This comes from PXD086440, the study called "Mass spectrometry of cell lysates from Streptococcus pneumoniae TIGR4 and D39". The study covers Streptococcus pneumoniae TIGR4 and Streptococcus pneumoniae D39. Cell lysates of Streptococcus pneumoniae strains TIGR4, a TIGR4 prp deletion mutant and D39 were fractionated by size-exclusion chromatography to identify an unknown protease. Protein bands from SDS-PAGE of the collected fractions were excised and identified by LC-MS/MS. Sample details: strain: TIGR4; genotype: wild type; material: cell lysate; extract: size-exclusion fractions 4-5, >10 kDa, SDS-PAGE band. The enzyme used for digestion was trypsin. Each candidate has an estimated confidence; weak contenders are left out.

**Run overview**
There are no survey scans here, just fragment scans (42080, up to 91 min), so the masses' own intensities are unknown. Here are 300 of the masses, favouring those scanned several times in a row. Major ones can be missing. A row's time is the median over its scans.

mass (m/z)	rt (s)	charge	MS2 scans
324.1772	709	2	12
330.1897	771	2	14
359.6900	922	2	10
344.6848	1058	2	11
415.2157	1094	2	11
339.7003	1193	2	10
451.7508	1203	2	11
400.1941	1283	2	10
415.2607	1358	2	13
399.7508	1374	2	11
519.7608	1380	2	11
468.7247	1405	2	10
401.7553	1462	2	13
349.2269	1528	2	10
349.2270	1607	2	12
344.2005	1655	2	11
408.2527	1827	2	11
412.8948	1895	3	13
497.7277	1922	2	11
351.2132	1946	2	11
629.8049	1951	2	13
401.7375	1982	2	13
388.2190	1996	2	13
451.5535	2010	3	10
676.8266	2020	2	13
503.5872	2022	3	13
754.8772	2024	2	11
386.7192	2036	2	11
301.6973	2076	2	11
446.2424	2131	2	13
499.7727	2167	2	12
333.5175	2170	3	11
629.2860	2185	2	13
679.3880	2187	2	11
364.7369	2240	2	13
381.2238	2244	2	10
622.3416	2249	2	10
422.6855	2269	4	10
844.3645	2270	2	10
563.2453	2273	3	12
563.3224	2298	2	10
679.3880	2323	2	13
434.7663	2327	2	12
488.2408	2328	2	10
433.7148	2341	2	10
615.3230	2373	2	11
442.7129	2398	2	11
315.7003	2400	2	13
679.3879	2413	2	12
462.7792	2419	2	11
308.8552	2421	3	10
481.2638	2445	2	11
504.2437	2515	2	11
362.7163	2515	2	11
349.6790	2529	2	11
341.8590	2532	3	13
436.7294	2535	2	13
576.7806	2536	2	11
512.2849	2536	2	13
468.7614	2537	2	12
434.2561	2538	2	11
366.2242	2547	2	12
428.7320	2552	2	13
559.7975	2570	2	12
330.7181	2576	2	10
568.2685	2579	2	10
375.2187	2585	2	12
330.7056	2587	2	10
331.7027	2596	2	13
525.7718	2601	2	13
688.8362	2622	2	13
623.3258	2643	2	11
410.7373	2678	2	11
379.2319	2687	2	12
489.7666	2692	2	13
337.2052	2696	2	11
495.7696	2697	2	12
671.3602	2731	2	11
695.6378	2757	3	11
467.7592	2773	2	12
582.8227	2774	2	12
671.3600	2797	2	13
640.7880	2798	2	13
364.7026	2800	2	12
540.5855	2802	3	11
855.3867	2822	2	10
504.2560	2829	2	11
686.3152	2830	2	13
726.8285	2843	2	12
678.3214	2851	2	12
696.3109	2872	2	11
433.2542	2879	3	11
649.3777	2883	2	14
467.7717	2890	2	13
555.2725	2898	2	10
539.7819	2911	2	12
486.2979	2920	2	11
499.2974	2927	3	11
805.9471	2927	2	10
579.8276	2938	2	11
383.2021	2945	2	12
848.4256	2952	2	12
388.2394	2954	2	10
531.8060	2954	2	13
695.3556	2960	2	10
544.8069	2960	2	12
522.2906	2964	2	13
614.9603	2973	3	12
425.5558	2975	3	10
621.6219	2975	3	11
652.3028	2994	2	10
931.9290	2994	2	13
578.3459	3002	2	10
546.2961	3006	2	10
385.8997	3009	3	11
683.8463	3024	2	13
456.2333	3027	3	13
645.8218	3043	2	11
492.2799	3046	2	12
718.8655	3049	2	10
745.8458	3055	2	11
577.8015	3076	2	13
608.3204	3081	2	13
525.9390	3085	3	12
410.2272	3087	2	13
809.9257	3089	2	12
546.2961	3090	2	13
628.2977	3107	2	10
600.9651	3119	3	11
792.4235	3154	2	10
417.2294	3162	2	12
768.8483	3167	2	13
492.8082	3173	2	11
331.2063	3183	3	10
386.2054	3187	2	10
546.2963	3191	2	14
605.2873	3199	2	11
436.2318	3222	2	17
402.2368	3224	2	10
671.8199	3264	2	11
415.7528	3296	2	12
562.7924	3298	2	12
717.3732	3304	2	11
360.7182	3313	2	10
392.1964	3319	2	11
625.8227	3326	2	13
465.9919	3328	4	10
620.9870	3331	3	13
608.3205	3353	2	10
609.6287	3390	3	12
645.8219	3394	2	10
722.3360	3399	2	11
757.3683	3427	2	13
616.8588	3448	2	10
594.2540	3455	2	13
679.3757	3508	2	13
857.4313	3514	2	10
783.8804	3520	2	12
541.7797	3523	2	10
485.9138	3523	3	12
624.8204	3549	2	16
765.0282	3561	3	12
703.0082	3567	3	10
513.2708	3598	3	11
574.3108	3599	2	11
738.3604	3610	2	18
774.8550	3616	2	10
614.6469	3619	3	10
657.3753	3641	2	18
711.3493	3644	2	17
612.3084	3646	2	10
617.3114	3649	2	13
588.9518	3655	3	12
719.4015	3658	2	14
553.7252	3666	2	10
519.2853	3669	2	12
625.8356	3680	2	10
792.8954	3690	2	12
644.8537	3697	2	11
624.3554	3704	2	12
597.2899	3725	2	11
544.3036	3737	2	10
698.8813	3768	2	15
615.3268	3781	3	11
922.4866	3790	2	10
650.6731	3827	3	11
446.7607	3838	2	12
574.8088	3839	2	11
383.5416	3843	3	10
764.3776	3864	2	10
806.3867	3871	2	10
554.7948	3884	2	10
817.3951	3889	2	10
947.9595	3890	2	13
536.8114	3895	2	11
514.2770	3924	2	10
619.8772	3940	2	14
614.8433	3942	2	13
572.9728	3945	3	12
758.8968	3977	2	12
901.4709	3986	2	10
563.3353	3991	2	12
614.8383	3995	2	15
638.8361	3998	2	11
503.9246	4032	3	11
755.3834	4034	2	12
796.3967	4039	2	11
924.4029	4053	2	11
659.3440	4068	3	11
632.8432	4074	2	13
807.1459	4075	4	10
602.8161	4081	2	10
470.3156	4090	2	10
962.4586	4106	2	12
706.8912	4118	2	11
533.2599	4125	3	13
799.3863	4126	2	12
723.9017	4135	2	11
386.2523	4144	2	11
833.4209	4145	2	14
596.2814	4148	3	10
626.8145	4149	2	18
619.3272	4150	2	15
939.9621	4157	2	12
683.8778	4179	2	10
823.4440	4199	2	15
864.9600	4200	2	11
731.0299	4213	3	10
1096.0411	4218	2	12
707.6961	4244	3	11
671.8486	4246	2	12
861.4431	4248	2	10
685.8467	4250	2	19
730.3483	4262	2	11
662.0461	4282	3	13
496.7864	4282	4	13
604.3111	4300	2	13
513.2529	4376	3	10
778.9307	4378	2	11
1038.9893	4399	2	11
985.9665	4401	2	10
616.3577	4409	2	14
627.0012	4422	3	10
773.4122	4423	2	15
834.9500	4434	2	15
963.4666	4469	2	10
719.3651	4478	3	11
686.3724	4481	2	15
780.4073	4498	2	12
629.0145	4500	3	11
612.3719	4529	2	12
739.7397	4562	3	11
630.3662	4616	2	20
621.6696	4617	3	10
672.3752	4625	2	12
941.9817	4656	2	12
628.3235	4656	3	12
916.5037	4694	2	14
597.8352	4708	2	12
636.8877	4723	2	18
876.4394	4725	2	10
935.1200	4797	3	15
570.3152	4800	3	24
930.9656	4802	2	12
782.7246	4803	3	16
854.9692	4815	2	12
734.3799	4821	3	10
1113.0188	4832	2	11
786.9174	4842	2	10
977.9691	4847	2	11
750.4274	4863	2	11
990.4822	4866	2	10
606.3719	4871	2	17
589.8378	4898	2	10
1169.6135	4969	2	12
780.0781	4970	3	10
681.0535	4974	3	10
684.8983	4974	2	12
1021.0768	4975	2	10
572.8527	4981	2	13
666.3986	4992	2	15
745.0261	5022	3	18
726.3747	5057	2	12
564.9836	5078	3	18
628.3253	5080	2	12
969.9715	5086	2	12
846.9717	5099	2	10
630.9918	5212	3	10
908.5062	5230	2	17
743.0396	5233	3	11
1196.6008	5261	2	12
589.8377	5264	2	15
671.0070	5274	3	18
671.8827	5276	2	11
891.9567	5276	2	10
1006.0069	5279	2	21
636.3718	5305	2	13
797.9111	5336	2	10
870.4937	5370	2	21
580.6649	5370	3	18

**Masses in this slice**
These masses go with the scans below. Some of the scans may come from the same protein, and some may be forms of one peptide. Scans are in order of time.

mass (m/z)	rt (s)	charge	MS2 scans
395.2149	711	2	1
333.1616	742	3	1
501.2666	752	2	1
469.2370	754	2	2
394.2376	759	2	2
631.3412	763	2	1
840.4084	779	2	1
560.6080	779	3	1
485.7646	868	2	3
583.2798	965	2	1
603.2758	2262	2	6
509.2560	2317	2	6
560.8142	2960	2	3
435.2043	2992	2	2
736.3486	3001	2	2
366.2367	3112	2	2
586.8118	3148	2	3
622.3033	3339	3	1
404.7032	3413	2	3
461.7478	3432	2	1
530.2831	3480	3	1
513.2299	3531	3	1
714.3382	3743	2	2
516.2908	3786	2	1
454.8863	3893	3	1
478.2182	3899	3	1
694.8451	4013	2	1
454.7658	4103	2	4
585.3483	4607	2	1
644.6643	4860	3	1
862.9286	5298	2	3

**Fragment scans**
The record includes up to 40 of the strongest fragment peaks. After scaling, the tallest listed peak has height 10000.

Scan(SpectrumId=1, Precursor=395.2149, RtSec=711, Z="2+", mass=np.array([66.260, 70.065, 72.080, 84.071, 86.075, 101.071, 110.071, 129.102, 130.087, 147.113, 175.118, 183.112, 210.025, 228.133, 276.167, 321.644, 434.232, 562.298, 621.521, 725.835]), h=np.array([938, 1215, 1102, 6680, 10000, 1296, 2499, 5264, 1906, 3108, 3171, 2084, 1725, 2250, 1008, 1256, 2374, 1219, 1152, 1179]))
First choice: LNQGTTR [0.98]
Source protein: Pneumococcal histidine triad protein E (phtE, A0A0H2ZNY2)
Annotation: y1 +R (175.118), y2 +T (276.167), y4 +GT (434.232), y5 +Q (562.298), b2 +LN (228.133), imm. Q (101.071)

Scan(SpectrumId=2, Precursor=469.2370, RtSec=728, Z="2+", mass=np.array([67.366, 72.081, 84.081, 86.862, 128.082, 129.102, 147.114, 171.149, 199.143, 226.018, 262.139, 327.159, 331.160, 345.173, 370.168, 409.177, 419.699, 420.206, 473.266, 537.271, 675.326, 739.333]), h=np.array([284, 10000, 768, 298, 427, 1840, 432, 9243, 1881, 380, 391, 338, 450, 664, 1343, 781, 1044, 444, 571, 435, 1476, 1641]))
First choice: VVSDKM(+15.99)DK [0.99]
Source protein: Small ribosomal subunit protein uS17 (rpsQ, Q04MM7)
Annotation: y1 +K (147.114), y2 +D (262.139), y3 +M(+15.99) (409.177), y4 +K (537.271), y6 +SD (739.333), y6 2+ (370.168), y7 2+ +V (419.699), b2 +VV (199.143), y1-H2O (129.102), a2 (171.149), int(SDK) (331.160), imm. V (72.081), imm. K-NH3 (84.081)

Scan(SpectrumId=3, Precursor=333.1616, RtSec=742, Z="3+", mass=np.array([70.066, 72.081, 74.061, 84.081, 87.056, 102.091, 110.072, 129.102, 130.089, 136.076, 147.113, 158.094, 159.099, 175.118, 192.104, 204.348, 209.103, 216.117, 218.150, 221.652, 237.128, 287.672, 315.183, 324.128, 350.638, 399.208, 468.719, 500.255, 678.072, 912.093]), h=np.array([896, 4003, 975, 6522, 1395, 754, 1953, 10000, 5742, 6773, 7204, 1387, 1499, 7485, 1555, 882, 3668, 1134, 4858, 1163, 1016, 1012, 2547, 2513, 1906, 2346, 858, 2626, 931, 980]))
First choice: AHDENNVAK [0.98]
Source protein: Small ribosomal subunit protein uS17 (rpsQ, Q04MM7)
Annotation: y1 +K (147.113), y1 2+ (74.061), y2 +A (218.150), b2 +AH (209.103), b3 +D (324.128), y1-H2O (129.102), imm. V (72.081), imm. K-NH3 (84.081), imm. N (87.056), imm. H (110.072)

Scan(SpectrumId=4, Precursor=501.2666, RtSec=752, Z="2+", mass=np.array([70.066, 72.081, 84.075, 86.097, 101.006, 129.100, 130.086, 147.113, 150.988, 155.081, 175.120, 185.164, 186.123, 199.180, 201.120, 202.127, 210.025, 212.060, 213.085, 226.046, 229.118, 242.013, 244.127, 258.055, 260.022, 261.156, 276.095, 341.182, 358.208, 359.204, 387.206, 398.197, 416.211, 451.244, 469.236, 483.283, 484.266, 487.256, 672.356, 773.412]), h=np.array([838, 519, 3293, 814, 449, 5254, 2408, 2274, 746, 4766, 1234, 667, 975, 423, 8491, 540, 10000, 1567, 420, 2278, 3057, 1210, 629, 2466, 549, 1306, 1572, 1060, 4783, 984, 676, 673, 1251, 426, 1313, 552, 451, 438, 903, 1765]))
First choice: no confident match

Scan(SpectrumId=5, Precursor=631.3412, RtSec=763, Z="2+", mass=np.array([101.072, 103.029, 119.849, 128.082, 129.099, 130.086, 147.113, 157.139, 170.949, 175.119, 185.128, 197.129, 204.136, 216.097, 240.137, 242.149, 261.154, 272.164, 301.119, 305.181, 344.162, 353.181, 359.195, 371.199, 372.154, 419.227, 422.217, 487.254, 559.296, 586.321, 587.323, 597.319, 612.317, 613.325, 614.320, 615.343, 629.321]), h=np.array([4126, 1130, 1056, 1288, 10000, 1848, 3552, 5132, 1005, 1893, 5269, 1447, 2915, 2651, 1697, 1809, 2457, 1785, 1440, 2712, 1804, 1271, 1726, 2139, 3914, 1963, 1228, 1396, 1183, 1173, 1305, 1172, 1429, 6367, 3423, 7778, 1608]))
First choice: unidentified

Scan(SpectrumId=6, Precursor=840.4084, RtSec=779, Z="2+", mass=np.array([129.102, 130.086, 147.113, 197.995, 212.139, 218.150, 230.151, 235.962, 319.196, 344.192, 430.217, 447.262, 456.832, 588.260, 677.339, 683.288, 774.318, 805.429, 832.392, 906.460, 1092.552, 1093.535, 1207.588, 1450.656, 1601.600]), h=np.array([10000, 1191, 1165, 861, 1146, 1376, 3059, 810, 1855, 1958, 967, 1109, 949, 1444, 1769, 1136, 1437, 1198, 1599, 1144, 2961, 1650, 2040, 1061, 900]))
First choice: TKNEDGETKTEQTAK [0.99]
Source protein: Lipoprotein, putative (SPD_0549, A0A0H2ZP28)
Annotation: y1 +K (147.113), y2 +A (218.150), y3 +T (319.196), y4 +Q (447.262), y6 +TE (677.339), y7 +K (805.429), y10 +GET (1092.552), y11 +D (1207.588), y13 +NE (1450.656), b2 +TK (230.151), b3 +N (344.192), b5 +ED (588.260), b7 +GE (774.318), y1-H2O (129.102), y1-NH3 (130.086), b2-H2O (212.139)

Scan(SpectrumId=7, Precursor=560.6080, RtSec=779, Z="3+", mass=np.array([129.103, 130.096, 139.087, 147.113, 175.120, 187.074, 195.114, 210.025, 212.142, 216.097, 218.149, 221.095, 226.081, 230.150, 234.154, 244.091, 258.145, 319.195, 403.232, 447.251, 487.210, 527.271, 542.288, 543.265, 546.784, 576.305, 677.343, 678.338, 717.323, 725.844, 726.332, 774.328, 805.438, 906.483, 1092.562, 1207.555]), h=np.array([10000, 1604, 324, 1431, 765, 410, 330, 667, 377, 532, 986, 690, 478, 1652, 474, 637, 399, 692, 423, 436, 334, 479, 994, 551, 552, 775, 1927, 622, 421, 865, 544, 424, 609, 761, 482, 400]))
Same neutral mass as scan 6, at another charge and at about the same time. Recurring here: scan 6's b7, y1, y2, y3, y4, y6, y7 and y10.
First choice: TKNEDGETKTEQTAK [0.99]
Source protein: Lipoprotein, putative (SPD_0549, A0A0H2ZP28)
Annotation: y1 +K (147.113), y2 +A (218.149), y3 +T (319.195), y4 +Q (447.251), y5 +E (576.305), y6 +T (677.343), y7 +K (805.438), y7 2+ (403.232), y8 +T (906.483), y10 +GE (1092.562), y10 2+ (546.784), y13 2+ +NED (725.844), b2 +TK (230.150), b7 (774.328), y1-H2O (129.103), y13-NH3 2+ (717.323), b2-H2O (212.142)

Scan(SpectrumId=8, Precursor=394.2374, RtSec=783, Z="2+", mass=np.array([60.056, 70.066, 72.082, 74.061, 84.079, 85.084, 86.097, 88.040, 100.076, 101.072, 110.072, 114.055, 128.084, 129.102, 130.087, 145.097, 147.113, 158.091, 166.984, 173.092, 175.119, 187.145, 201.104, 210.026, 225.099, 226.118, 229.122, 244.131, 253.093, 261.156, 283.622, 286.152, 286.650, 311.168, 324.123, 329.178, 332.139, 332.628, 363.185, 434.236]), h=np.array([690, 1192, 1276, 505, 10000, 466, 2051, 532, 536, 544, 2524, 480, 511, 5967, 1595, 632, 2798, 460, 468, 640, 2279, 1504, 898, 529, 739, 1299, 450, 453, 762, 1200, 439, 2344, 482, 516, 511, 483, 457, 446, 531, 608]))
First choice: no confident match

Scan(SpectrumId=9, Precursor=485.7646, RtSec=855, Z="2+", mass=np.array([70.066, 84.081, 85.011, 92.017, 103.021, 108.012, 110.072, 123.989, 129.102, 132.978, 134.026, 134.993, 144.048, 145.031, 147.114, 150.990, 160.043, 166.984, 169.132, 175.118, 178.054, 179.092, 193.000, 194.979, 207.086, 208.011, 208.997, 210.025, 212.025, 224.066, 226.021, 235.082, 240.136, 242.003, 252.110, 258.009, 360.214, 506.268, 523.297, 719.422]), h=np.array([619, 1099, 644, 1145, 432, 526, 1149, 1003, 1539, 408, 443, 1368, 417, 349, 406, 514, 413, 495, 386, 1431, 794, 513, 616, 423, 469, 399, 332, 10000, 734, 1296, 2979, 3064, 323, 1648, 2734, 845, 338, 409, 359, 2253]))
First choice: NHPVYGKR [0.85]
Source protein: Small ribosomal subunit protein uS17 (rpsQ, Q04MM7)
Annotation: y1 +R (175.118), y4 +YGK (523.297), y6 +PV (719.422), y6 2+ (360.214), b2 +NH (252.110), y4-NH3 (506.268), b2-NH3 (235.082), imm. P (70.066), imm. K-NH3 (84.081), imm. H (110.072)

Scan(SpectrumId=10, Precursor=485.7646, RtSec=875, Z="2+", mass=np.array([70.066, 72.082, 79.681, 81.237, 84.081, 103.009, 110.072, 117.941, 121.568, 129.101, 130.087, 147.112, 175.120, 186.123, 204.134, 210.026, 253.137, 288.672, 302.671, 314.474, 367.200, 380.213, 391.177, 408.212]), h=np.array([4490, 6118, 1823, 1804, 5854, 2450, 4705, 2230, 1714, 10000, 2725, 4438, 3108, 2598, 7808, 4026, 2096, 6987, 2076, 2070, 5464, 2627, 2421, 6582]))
First choice: RNHPVYGK [0.95]
Source protein: Small ribosomal subunit protein uS17 (rpsQ, Q04MM7)
Annotation: y1 +K (147.112), y2 +G (204.134), y3 +Y (367.200), b3 +RNH (408.212), b4 2+ +P (253.137), b5 2+ +V (302.671), y1-H2O (129.101), y1-NH3 (130.087), y2-H2O (186.123), a3 (380.213), imm. P (70.066), imm. V (72.082), imm. K-NH3 (84.081), imm. H (110.072)

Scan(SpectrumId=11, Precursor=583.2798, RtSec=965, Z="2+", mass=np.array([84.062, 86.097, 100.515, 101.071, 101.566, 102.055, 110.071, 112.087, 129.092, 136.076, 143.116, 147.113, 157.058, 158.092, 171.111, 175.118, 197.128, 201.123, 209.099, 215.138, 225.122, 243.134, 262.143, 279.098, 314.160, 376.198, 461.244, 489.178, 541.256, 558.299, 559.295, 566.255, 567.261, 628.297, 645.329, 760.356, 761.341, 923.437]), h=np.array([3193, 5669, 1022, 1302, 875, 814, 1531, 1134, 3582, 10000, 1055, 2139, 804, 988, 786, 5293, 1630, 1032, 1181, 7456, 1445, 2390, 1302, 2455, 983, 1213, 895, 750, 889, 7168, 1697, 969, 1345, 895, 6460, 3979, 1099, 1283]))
First choice: ELYDSPSAQR [0.99]
Source protein: Pneumococcal histidine triad protein E (phtE, A0A0H2ZNY2)
Annotation: y1 +R (175.118), y4 +SAQ (461.244), y5 +P (558.299), y6 +S (645.329), y7 +D (760.356), b2 +EL (243.134), y1-NH3 (158.092), y6-NH3 (628.297), y6-H2O 2+ (314.160), b2-H2O (225.122), a1 (102.055), a2 (215.138), int(YD) (279.098), imm. L/I (86.097), imm. Q (101.071), imm. R-NH3 (112.087), imm. Y (136.076)

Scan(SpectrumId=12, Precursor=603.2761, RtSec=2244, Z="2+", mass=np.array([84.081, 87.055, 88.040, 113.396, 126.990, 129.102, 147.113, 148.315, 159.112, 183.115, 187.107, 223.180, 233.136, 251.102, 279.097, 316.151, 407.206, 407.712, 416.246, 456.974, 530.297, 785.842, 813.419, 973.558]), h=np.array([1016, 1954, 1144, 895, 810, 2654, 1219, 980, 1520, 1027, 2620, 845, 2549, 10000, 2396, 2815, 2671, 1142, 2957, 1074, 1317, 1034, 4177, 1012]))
First choice: DYNPGENPTAK [0.99]
Source protein: Lipoprotein, putative (SPD_0549, A0A0H2ZP28)
Annotation: y1 +K (147.113), y4 +PTA (416.246), y5 +N (530.297), y8 +PGE (813.419), y8 2+ (407.206), b2 +DY (279.097), y1-H2O (129.102), a1 (88.040), a2 (251.102), imm. K-NH3 (84.081), imm. N (87.055)

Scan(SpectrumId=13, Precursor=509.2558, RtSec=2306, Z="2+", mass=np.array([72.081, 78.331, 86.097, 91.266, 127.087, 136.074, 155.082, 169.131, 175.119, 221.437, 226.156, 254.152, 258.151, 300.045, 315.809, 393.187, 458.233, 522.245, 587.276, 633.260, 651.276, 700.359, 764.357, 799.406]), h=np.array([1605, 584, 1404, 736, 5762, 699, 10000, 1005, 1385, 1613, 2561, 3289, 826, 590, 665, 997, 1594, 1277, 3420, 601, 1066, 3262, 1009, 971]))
First choice: GPVLEEAM(+15.99)R [0.99]
Source protein: alanine transaminase (SPD_1791, A0A0H2ZPC0)
Annotation: y1 +R (175.119), y3 +AM(+15.99) (393.187), y5 +EE (651.276), y6 +L (764.357), b2 +GP (155.082), b3 +V (254.152), y4-CH4SO (458.233), y5-CH4SO (587.276), y5-H2O (633.260), y6-CH4SO (700.359), a2 (127.087), a3 (226.156), imm. V (72.081), imm. L/I (86.097)

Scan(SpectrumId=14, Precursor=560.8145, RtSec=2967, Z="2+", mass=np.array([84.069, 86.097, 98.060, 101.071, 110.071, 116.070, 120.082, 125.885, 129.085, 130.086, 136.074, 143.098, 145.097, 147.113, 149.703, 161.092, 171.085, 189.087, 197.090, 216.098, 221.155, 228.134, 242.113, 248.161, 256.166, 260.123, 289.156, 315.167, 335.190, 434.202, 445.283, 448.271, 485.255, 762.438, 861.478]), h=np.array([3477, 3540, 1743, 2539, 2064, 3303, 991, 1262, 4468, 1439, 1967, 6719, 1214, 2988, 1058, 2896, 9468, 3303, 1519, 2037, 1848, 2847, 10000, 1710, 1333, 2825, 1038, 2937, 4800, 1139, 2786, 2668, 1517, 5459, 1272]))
First choice: STAVSQVISTK [0.99]
Source protein: Uncharacterized protein (SP_1712, A0A0H2URF3)
Annotation: y1 +K (147.113), y2 +T (248.161), y3 +S (335.190), y4 +I (448.271), y7 +SQV (762.438), b2 +ST (189.087), b3 +A (260.123), y1-NH3 (130.086), b3-H2O (242.113), a2 (161.092), int(SQ) (216.098), int(QV) (228.134), int(VSQ) (315.167), imm. L/I (86.097), imm. Q (101.071)

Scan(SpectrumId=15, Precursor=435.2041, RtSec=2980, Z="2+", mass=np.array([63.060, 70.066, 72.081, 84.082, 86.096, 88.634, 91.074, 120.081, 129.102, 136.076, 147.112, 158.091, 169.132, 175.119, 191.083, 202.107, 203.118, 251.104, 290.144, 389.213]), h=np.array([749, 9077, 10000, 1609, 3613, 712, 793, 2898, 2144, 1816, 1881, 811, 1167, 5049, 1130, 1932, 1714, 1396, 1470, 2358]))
First choice: none found

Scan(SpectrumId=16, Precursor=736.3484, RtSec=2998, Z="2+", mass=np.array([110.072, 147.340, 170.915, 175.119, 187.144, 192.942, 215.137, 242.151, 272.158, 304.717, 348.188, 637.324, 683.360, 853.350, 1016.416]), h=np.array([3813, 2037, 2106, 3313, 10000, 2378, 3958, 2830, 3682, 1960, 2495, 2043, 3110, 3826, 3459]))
First choice: TIGALYSSSEDNSK [0.90]
Source protein: ABC transporter substrate-binding protein (SP_1069, A0A0H2UPV6)
Annotation: y3 +NSK (348.188), y8 (853.350), y9 +Y (1016.416), b2 +TI (215.137), b3 +G (272.158), a2 (187.144), int(IGA) (242.151)

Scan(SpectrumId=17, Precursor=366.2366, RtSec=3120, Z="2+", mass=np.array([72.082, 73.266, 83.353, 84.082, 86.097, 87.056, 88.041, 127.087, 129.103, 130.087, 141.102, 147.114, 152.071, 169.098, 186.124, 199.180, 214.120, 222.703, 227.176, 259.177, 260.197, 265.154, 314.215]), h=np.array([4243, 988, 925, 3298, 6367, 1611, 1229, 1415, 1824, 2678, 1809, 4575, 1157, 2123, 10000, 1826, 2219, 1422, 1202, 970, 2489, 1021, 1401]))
First choice: unknown

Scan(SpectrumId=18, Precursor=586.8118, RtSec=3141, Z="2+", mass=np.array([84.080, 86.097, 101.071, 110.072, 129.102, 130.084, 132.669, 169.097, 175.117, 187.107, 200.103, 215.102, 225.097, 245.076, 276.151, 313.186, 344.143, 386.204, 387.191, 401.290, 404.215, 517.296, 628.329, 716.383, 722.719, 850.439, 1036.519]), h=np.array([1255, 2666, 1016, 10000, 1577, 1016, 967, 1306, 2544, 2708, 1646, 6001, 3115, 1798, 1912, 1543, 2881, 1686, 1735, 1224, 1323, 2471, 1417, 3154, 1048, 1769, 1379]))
First choice: VDELAQIQEK [0.99]
Source protein: alanine transaminase (SPD_1791, A0A0H2ZPC0)
Annotation: y2 +EK (276.151), y3 +Q (404.215), y4 +I (517.296), y6 +AQ (716.383), b2 +VD (215.102), b3 +E (344.143), y1-H2O (129.102), y1-NH3 (130.084), y3-H2O (386.204), y3-NH3 (387.191), y5-NH3 (628.329), a2 (187.107), int(AQ) (200.103), int(DE) (245.076), int(LAQ) (313.186), imm. K-NH3 (84.080), imm. L/I (86.097), imm. Q (101.071)

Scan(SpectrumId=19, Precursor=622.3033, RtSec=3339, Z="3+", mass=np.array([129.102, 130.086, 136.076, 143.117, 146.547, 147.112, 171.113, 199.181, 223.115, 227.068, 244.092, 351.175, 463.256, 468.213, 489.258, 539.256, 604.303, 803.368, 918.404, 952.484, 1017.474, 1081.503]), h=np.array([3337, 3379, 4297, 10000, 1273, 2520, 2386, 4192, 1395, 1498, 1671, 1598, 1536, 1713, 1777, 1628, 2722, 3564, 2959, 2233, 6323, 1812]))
First choice: GIQDGLAEEGYKDDQVK [0.90]
Source protein: ABC transporter substrate-binding protein (SP_1069, A0A0H2UPV6)
Annotation: y1 +K (147.112), y4 +DQV (489.258), y5 +D (604.303), y8 +GYK (952.484), y9 +E (1081.503), b2 +GI (171.113), y1-H2O (129.102), y1-NH3 (130.086), a2 (143.117), int(QD) (244.092), imm. Y (136.076)

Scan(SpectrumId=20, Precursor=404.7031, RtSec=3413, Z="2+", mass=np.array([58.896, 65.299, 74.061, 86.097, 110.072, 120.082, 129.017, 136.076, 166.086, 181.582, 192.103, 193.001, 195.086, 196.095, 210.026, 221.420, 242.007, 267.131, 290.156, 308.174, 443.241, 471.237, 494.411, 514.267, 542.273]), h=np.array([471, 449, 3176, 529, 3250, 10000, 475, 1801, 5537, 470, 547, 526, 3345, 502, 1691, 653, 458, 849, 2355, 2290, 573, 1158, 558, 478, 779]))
First choice: none found

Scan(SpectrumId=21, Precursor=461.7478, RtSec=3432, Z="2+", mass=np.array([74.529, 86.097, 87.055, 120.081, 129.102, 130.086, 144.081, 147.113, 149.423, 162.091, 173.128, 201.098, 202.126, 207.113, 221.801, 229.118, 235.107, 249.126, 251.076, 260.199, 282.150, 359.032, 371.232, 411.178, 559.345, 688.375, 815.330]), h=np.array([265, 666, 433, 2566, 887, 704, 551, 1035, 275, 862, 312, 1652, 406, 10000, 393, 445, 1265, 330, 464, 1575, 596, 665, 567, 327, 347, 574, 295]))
First choice: SFEVAEIK [0.98]
Source protein: Aspartate carbamoyltransferase catalytic subunit (pyrB, Q04K46)
Annotation: y1 +K (147.113), y2 +I (260.199), y5 +VAE (559.345), y6 +E (688.375), b2 +SF (235.107), y1-H2O (129.102), y1-NH3 (130.086), y3-H2O (371.232), a2 (207.113), int(EV) (229.118), imm. L/I (86.097), imm. F (120.081)

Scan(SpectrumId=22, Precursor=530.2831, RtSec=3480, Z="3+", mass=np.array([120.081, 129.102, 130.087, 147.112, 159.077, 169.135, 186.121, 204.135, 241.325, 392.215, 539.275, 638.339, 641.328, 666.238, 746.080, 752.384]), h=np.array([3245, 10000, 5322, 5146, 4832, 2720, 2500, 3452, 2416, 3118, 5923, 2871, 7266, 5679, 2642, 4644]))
First choice: GAKPADTPVNVFSTGK [0.90]
Source protein: ABC transporter substrate-binding protein (SP_1069, A0A0H2UPV6)
Annotation: y1 +K (147.112), y2 +G (204.135), y4 +ST (392.215), y5 +F (539.275), y6 +V (638.339), y7 +N (752.384), b7 (641.328), y1-H2O (129.102), y1-NH3 (130.087), y2-H2O (186.121), b3-H2O 2+ (120.081), int(TG) (159.077)

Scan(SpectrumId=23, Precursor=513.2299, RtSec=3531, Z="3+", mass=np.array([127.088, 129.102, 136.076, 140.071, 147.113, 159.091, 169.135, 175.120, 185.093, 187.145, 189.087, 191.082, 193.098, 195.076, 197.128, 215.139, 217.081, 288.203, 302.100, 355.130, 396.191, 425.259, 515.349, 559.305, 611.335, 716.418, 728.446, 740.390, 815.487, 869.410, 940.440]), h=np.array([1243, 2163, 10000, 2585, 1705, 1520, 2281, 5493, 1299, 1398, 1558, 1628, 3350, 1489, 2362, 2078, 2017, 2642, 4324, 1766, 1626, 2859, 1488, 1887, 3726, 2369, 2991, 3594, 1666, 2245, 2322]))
First choice: ETGYM(+15.99)AEEWHLR [0.99]
Source protein: Lipoprotein, putative (SPD_0549, A0A0H2ZP28)
Annotation: y1 +R (175.120), y2 +L (288.203), y3 +H (425.259), y4 +W (611.335), y5 +E (740.390), y6 +E (869.410), imm. Y (136.076), imm. W (159.091)

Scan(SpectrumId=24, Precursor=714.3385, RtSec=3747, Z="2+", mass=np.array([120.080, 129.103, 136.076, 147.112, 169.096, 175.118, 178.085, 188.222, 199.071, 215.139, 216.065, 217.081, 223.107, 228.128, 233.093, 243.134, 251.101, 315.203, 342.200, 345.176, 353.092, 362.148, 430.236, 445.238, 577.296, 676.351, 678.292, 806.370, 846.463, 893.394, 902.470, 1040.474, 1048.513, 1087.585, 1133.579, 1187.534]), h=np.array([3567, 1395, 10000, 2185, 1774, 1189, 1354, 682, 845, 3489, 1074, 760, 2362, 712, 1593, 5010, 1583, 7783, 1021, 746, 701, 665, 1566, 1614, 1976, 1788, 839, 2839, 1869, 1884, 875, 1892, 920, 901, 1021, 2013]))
First choice: YSESDGLVFDPAK [0.99]
Source protein: Pneumococcal histidine triad protein E (phtE, A0A0H2ZNY2)
Annotation: y1 +K (147.112), y3 +PA (315.203), y4 +D (430.236), y5 +F (577.296), y8 +GLV (846.463), y10 +SD (1048.513), b2 +YS (251.101), y1-H2O (129.103), b2-H2O (233.093), a2 (223.107), int(PA) (169.096), int(SE-H2O) (199.071), int(SE) (217.081), imm. F (120.080), imm. Y (136.076)

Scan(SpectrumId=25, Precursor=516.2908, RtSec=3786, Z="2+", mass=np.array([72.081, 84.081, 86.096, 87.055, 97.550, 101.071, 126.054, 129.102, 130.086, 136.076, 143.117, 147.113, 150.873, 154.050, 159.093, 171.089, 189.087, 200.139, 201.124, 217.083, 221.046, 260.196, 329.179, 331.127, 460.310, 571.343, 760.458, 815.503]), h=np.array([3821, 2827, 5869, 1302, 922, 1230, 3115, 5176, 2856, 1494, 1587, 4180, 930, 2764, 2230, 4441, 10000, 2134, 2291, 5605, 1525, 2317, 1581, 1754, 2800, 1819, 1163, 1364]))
First choice: SENLQSLLK [0.99]
Source protein: Pneumococcal histidine triad protein E (phtE, A0A0H2ZNY2)
Annotation: y1 +K (147.113), y2 +L (260.196), y4 +SL (460.310), y7 +NLQ (815.503), b2 +SE (217.083), b3 +N (331.127), y1-H2O (129.102), y1-NH3 (130.086), y5-NH3 (571.343), a2 (189.087), int(SL) (201.124), imm. K-NH3 (84.081), imm. L/I (86.096), imm. N (87.055), imm. Q (101.071)

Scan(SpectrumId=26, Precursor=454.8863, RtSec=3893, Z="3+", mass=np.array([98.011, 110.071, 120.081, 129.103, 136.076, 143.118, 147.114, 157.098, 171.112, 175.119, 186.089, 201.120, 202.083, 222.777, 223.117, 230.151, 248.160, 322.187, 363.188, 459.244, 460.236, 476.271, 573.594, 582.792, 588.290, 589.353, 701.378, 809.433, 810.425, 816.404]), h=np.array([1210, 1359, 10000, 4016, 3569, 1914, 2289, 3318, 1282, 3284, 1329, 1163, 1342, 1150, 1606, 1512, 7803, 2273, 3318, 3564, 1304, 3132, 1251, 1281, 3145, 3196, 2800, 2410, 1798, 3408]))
First choice: VANDFDLEHFR [0.99]
Source protein: Uncharacterized protein (SP_1712, A0A0H2URF3)
Annotation: y1 +R (175.119), y2 +F (322.187), y3 +H (459.244), y4 +E (588.290), y5 +L (701.378), y6 +D (816.404), b2 +VA (171.112), a2 (143.118), int(AN) (186.089), imm. H (110.071), imm. F (120.081)

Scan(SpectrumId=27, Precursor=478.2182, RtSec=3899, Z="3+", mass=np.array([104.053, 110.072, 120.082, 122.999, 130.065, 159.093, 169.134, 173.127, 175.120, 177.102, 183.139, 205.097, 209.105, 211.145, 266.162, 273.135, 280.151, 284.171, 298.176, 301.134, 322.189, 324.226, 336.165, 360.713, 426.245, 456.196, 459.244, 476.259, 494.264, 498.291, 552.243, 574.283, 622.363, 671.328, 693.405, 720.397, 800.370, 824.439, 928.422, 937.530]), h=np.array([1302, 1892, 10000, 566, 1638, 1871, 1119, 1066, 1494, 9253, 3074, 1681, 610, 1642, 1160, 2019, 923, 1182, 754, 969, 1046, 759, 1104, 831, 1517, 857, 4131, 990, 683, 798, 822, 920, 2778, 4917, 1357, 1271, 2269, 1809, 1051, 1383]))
First choice: GFNWQEPDHFR [0.99]
Source protein: alanine transaminase (SPD_1791, A0A0H2ZPC0)
Annotation: y1 +R (175.120), y2 +F (322.189), y3 +H (459.244), y4 +D (574.283), y5 +P (671.328), y5 2+ (336.165), y6 +E (800.370), y7 +Q (928.422), b2 +GF (205.097), y7-NH3 2+ (456.196), b3-H2O (301.134), a2 (177.102), imm. H (110.072), imm. F (120.082), imm. W (159.093)
Further peaks fit a co-eluting peptide: LSSPIIMAPVAAHK (3+, m/z 478.94): y2 (284.171), y4 (426.245), b5 (498.291), y7 (693.405), y9 (937.530)

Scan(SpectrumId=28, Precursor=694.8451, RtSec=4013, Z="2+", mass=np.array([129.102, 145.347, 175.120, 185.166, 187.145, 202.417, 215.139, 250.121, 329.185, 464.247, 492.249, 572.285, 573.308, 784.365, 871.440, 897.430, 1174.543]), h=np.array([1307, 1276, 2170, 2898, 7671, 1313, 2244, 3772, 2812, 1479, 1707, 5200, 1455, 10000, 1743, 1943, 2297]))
First choice: TLNYIPDYYAR [0.99]
Source protein: Sugar-binding transcriptional regulator, LacI family (SP_1799, A0A0H2URJ9)
Annotation: y1 +R (175.120), y4 +YYA (572.285), y6 +PD (784.365), y7 +I (897.430), y9 +NY (1174.543), b2 +TL (215.139), b3 +N (329.185), b4 +Y (492.249), a2 (187.145)

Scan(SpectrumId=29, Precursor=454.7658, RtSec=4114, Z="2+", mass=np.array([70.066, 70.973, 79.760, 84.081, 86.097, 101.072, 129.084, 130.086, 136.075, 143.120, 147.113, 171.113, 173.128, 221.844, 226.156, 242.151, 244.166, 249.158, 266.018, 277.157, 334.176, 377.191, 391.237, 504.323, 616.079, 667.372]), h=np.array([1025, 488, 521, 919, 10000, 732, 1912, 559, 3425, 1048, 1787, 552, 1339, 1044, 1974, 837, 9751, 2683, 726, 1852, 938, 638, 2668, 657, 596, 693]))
First choice: AGLYIFPK [0.99]
Source protein: alanine transaminase (SPD_1791, A0A0H2ZPC0)
Annotation: y1 +K (147.113), y2 +P (244.166), y3 +F (391.237), y4 +I (504.323), y5 +Y (667.372), b3 +AGL (242.151), y1-NH3 (130.086), y2-H2O (226.156), a2 (101.072), int(GL-CO) (143.120), int(GL) (171.113), int(LY-CO) (249.158), int(LY) (277.157), int(GLY) (334.176), imm. P (70.066), imm. K-NH3 (84.081), imm. L/I (86.097), imm. Y (136.075)

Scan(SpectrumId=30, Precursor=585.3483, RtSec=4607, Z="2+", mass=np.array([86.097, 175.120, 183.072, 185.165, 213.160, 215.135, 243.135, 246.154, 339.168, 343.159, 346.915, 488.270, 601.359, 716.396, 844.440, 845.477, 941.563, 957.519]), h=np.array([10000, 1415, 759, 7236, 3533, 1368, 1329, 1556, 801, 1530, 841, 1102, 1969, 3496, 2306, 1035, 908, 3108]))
First choice: VILQDLLEAR [0.50]; else VLLQDLLEAR [0.50]
I/L variants: identical fragment masses.
Source protein: DNA polymerase III, delta prime subunit (holB, A0A0H2ZM57)
Annotation (best match): y1 +R (175.120), y2 +A (246.154), y4 +LE (488.270), y5 +L (601.359), y6 +D (716.396), y7 +Q (844.440), y8 +L (957.519), b2 +VI (213.160), a2 (185.165), imm. L/I (86.097)

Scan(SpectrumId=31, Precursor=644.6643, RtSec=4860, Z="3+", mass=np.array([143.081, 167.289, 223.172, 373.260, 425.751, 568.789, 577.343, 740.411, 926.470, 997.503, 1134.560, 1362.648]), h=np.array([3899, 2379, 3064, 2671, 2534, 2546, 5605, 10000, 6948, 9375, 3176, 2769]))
First choice: AAQWLLDHAADYGFVVR [0.90]
Source protein: Lipoprotein, putative (SPD_0549, A0A0H2ZP28)
Annotation: y3 +VVR (373.260), y5 +GF (577.343), y6 +Y (740.411), y8 +AD (926.470), y9 +A (997.503), y10 +H (1134.560), b2 +AA (143.081)

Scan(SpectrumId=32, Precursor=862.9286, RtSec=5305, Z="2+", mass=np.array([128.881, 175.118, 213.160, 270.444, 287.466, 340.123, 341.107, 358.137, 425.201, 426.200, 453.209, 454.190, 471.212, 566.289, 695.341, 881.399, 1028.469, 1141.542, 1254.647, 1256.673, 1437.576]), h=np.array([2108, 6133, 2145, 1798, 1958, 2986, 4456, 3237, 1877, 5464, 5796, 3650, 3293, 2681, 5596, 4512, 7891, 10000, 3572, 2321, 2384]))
First choice: QNDLIIFADEIYDR [0.99]
Source protein: alanine transaminase (SPD_1791, A0A0H2ZPC0)
Annotation: y1 +R (175.118), y3 +YD (453.209), y4 +I (566.289), y5 +E (695.341), y7 +AD (881.399), y8 +F (1028.469), y9 +I (1141.542), y10 +I (1254.647), b3 +QND (358.137), b4 +L (471.212), b3-H2O (340.123), b3-NH3 (341.107), b4-NH3 (454.190)

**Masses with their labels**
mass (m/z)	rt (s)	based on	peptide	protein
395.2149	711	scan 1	LNQGTTR	phtE
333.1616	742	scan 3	AHDENNVAK	rpsQ
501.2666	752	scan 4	no label	-
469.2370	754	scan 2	VVSDKM(+15.99)DK	rpsQ
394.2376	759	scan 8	no label	-
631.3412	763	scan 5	no label	-
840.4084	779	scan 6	TKNEDGETKTEQTAK	Lipoprotein, putative (A0A0H2ZP28)
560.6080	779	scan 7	TKNEDGETKTEQTAK	Lipoprotein, putative (A0A0H2ZP28)
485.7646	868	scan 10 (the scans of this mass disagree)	RNHPVYGK	rpsQ
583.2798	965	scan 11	ELYDSPSAQR	phtE
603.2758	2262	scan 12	DYNPGENPTAK	Lipoprotein, putative (A0A0H2ZP28)
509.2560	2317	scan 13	GPVLEEAM(+15.99)R	alanine transaminase (A0A0H2ZPC0)
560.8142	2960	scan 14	STAVSQVISTK	Uncharacterized protein (A0A0H2URF3)
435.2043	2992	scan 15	no label	-
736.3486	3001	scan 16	TIGALYSSSEDNSK	ABC transporter substrate-binding protein (A0A0H2UPV6)
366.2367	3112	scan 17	no label	-
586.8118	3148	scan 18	VDELAQIQEK	alanine transaminase (A0A0H2ZPC0)
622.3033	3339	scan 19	GIQDGLAEEGYKDDQVK	ABC transporter substrate-binding protein (A0A0H2UPV6)
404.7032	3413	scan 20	no label	-
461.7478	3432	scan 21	SFEVAEIK	pyrB
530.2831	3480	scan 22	GAKPADTPVNVFSTGK	ABC transporter substrate-binding protein (A0A0H2UPV6)
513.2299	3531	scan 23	ETGYM(+15.99)AEEWHLR	Lipoprotein, putative (A0A0H2ZP28)
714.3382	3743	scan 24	YSESDGLVFDPAK	phtE
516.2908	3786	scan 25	SENLQSLLK	phtE
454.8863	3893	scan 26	VANDFDLEHFR	Uncharacterized protein (A0A0H2URF3)
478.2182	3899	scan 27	GFNWQEPDHFR	alanine transaminase (A0A0H2ZPC0)
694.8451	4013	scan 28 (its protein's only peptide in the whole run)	TLNYIPDYYAR	Sugar-binding transcriptional regulator, LacI family (A0A0H2URJ9) (rests on one peptide)
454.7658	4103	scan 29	AGLYIFPK	alanine transaminase (A0A0H2ZPC0)
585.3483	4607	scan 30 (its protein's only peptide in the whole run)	VILQDLLEAR (I or L uncertain)	holB (rests on one peptide)
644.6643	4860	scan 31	AAQWLLDHAADYGFVVR	Lipoprotein, putative (A0A0H2ZP28)
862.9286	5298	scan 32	QNDLIIFADEIYDR	alanine transaminase (A0A0H2ZPC0)

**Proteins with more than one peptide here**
- Scans 1, 11, 24 and 25: 4 peptides of Pneumococcal histidine triad protein E (phtE, A0A0H2ZNY2). These scans cover residues 265-296 and 769-775 of its 1039 residues.
- Scans 2, 3, 9 and 10: 4 peptides of Small ribosomal subunit protein uS17 (rpsQ, Q04MM7). These scans cover residues 13-20, 30-38 and 47-55 of its 86 residues.
- Scans 6, 7, 12, 23 and 31: 4 peptides of Lipoprotein, putative (SPD_0549, A0A0H2ZP28). These scans cover residues 24-38, 85-95, 174-190 and 198-209 of its 238 residues.
- Scans 13, 18, 27, 29 and 32: 5 peptides of alanine transaminase (SPD_1791, A0A0H2ZPC0). These scans cover residues 19-27, 199-212, 330-337, 368-378 and 385-394 of its 404 residues.
- Scans 14 and 26: 2 peptides of Uncharacterized protein (SP_1712, A0A0H2URF3). These scans cover residues 161-171 and 211-221 of its 389 residues.
- Scans 16, 19 and 22: 3 peptides of ABC transporter substrate-binding protein (SP_1069, A0A0H2UPV6). These scans cover residues 70-86, 183-196 and 301-316 of its 344 residues.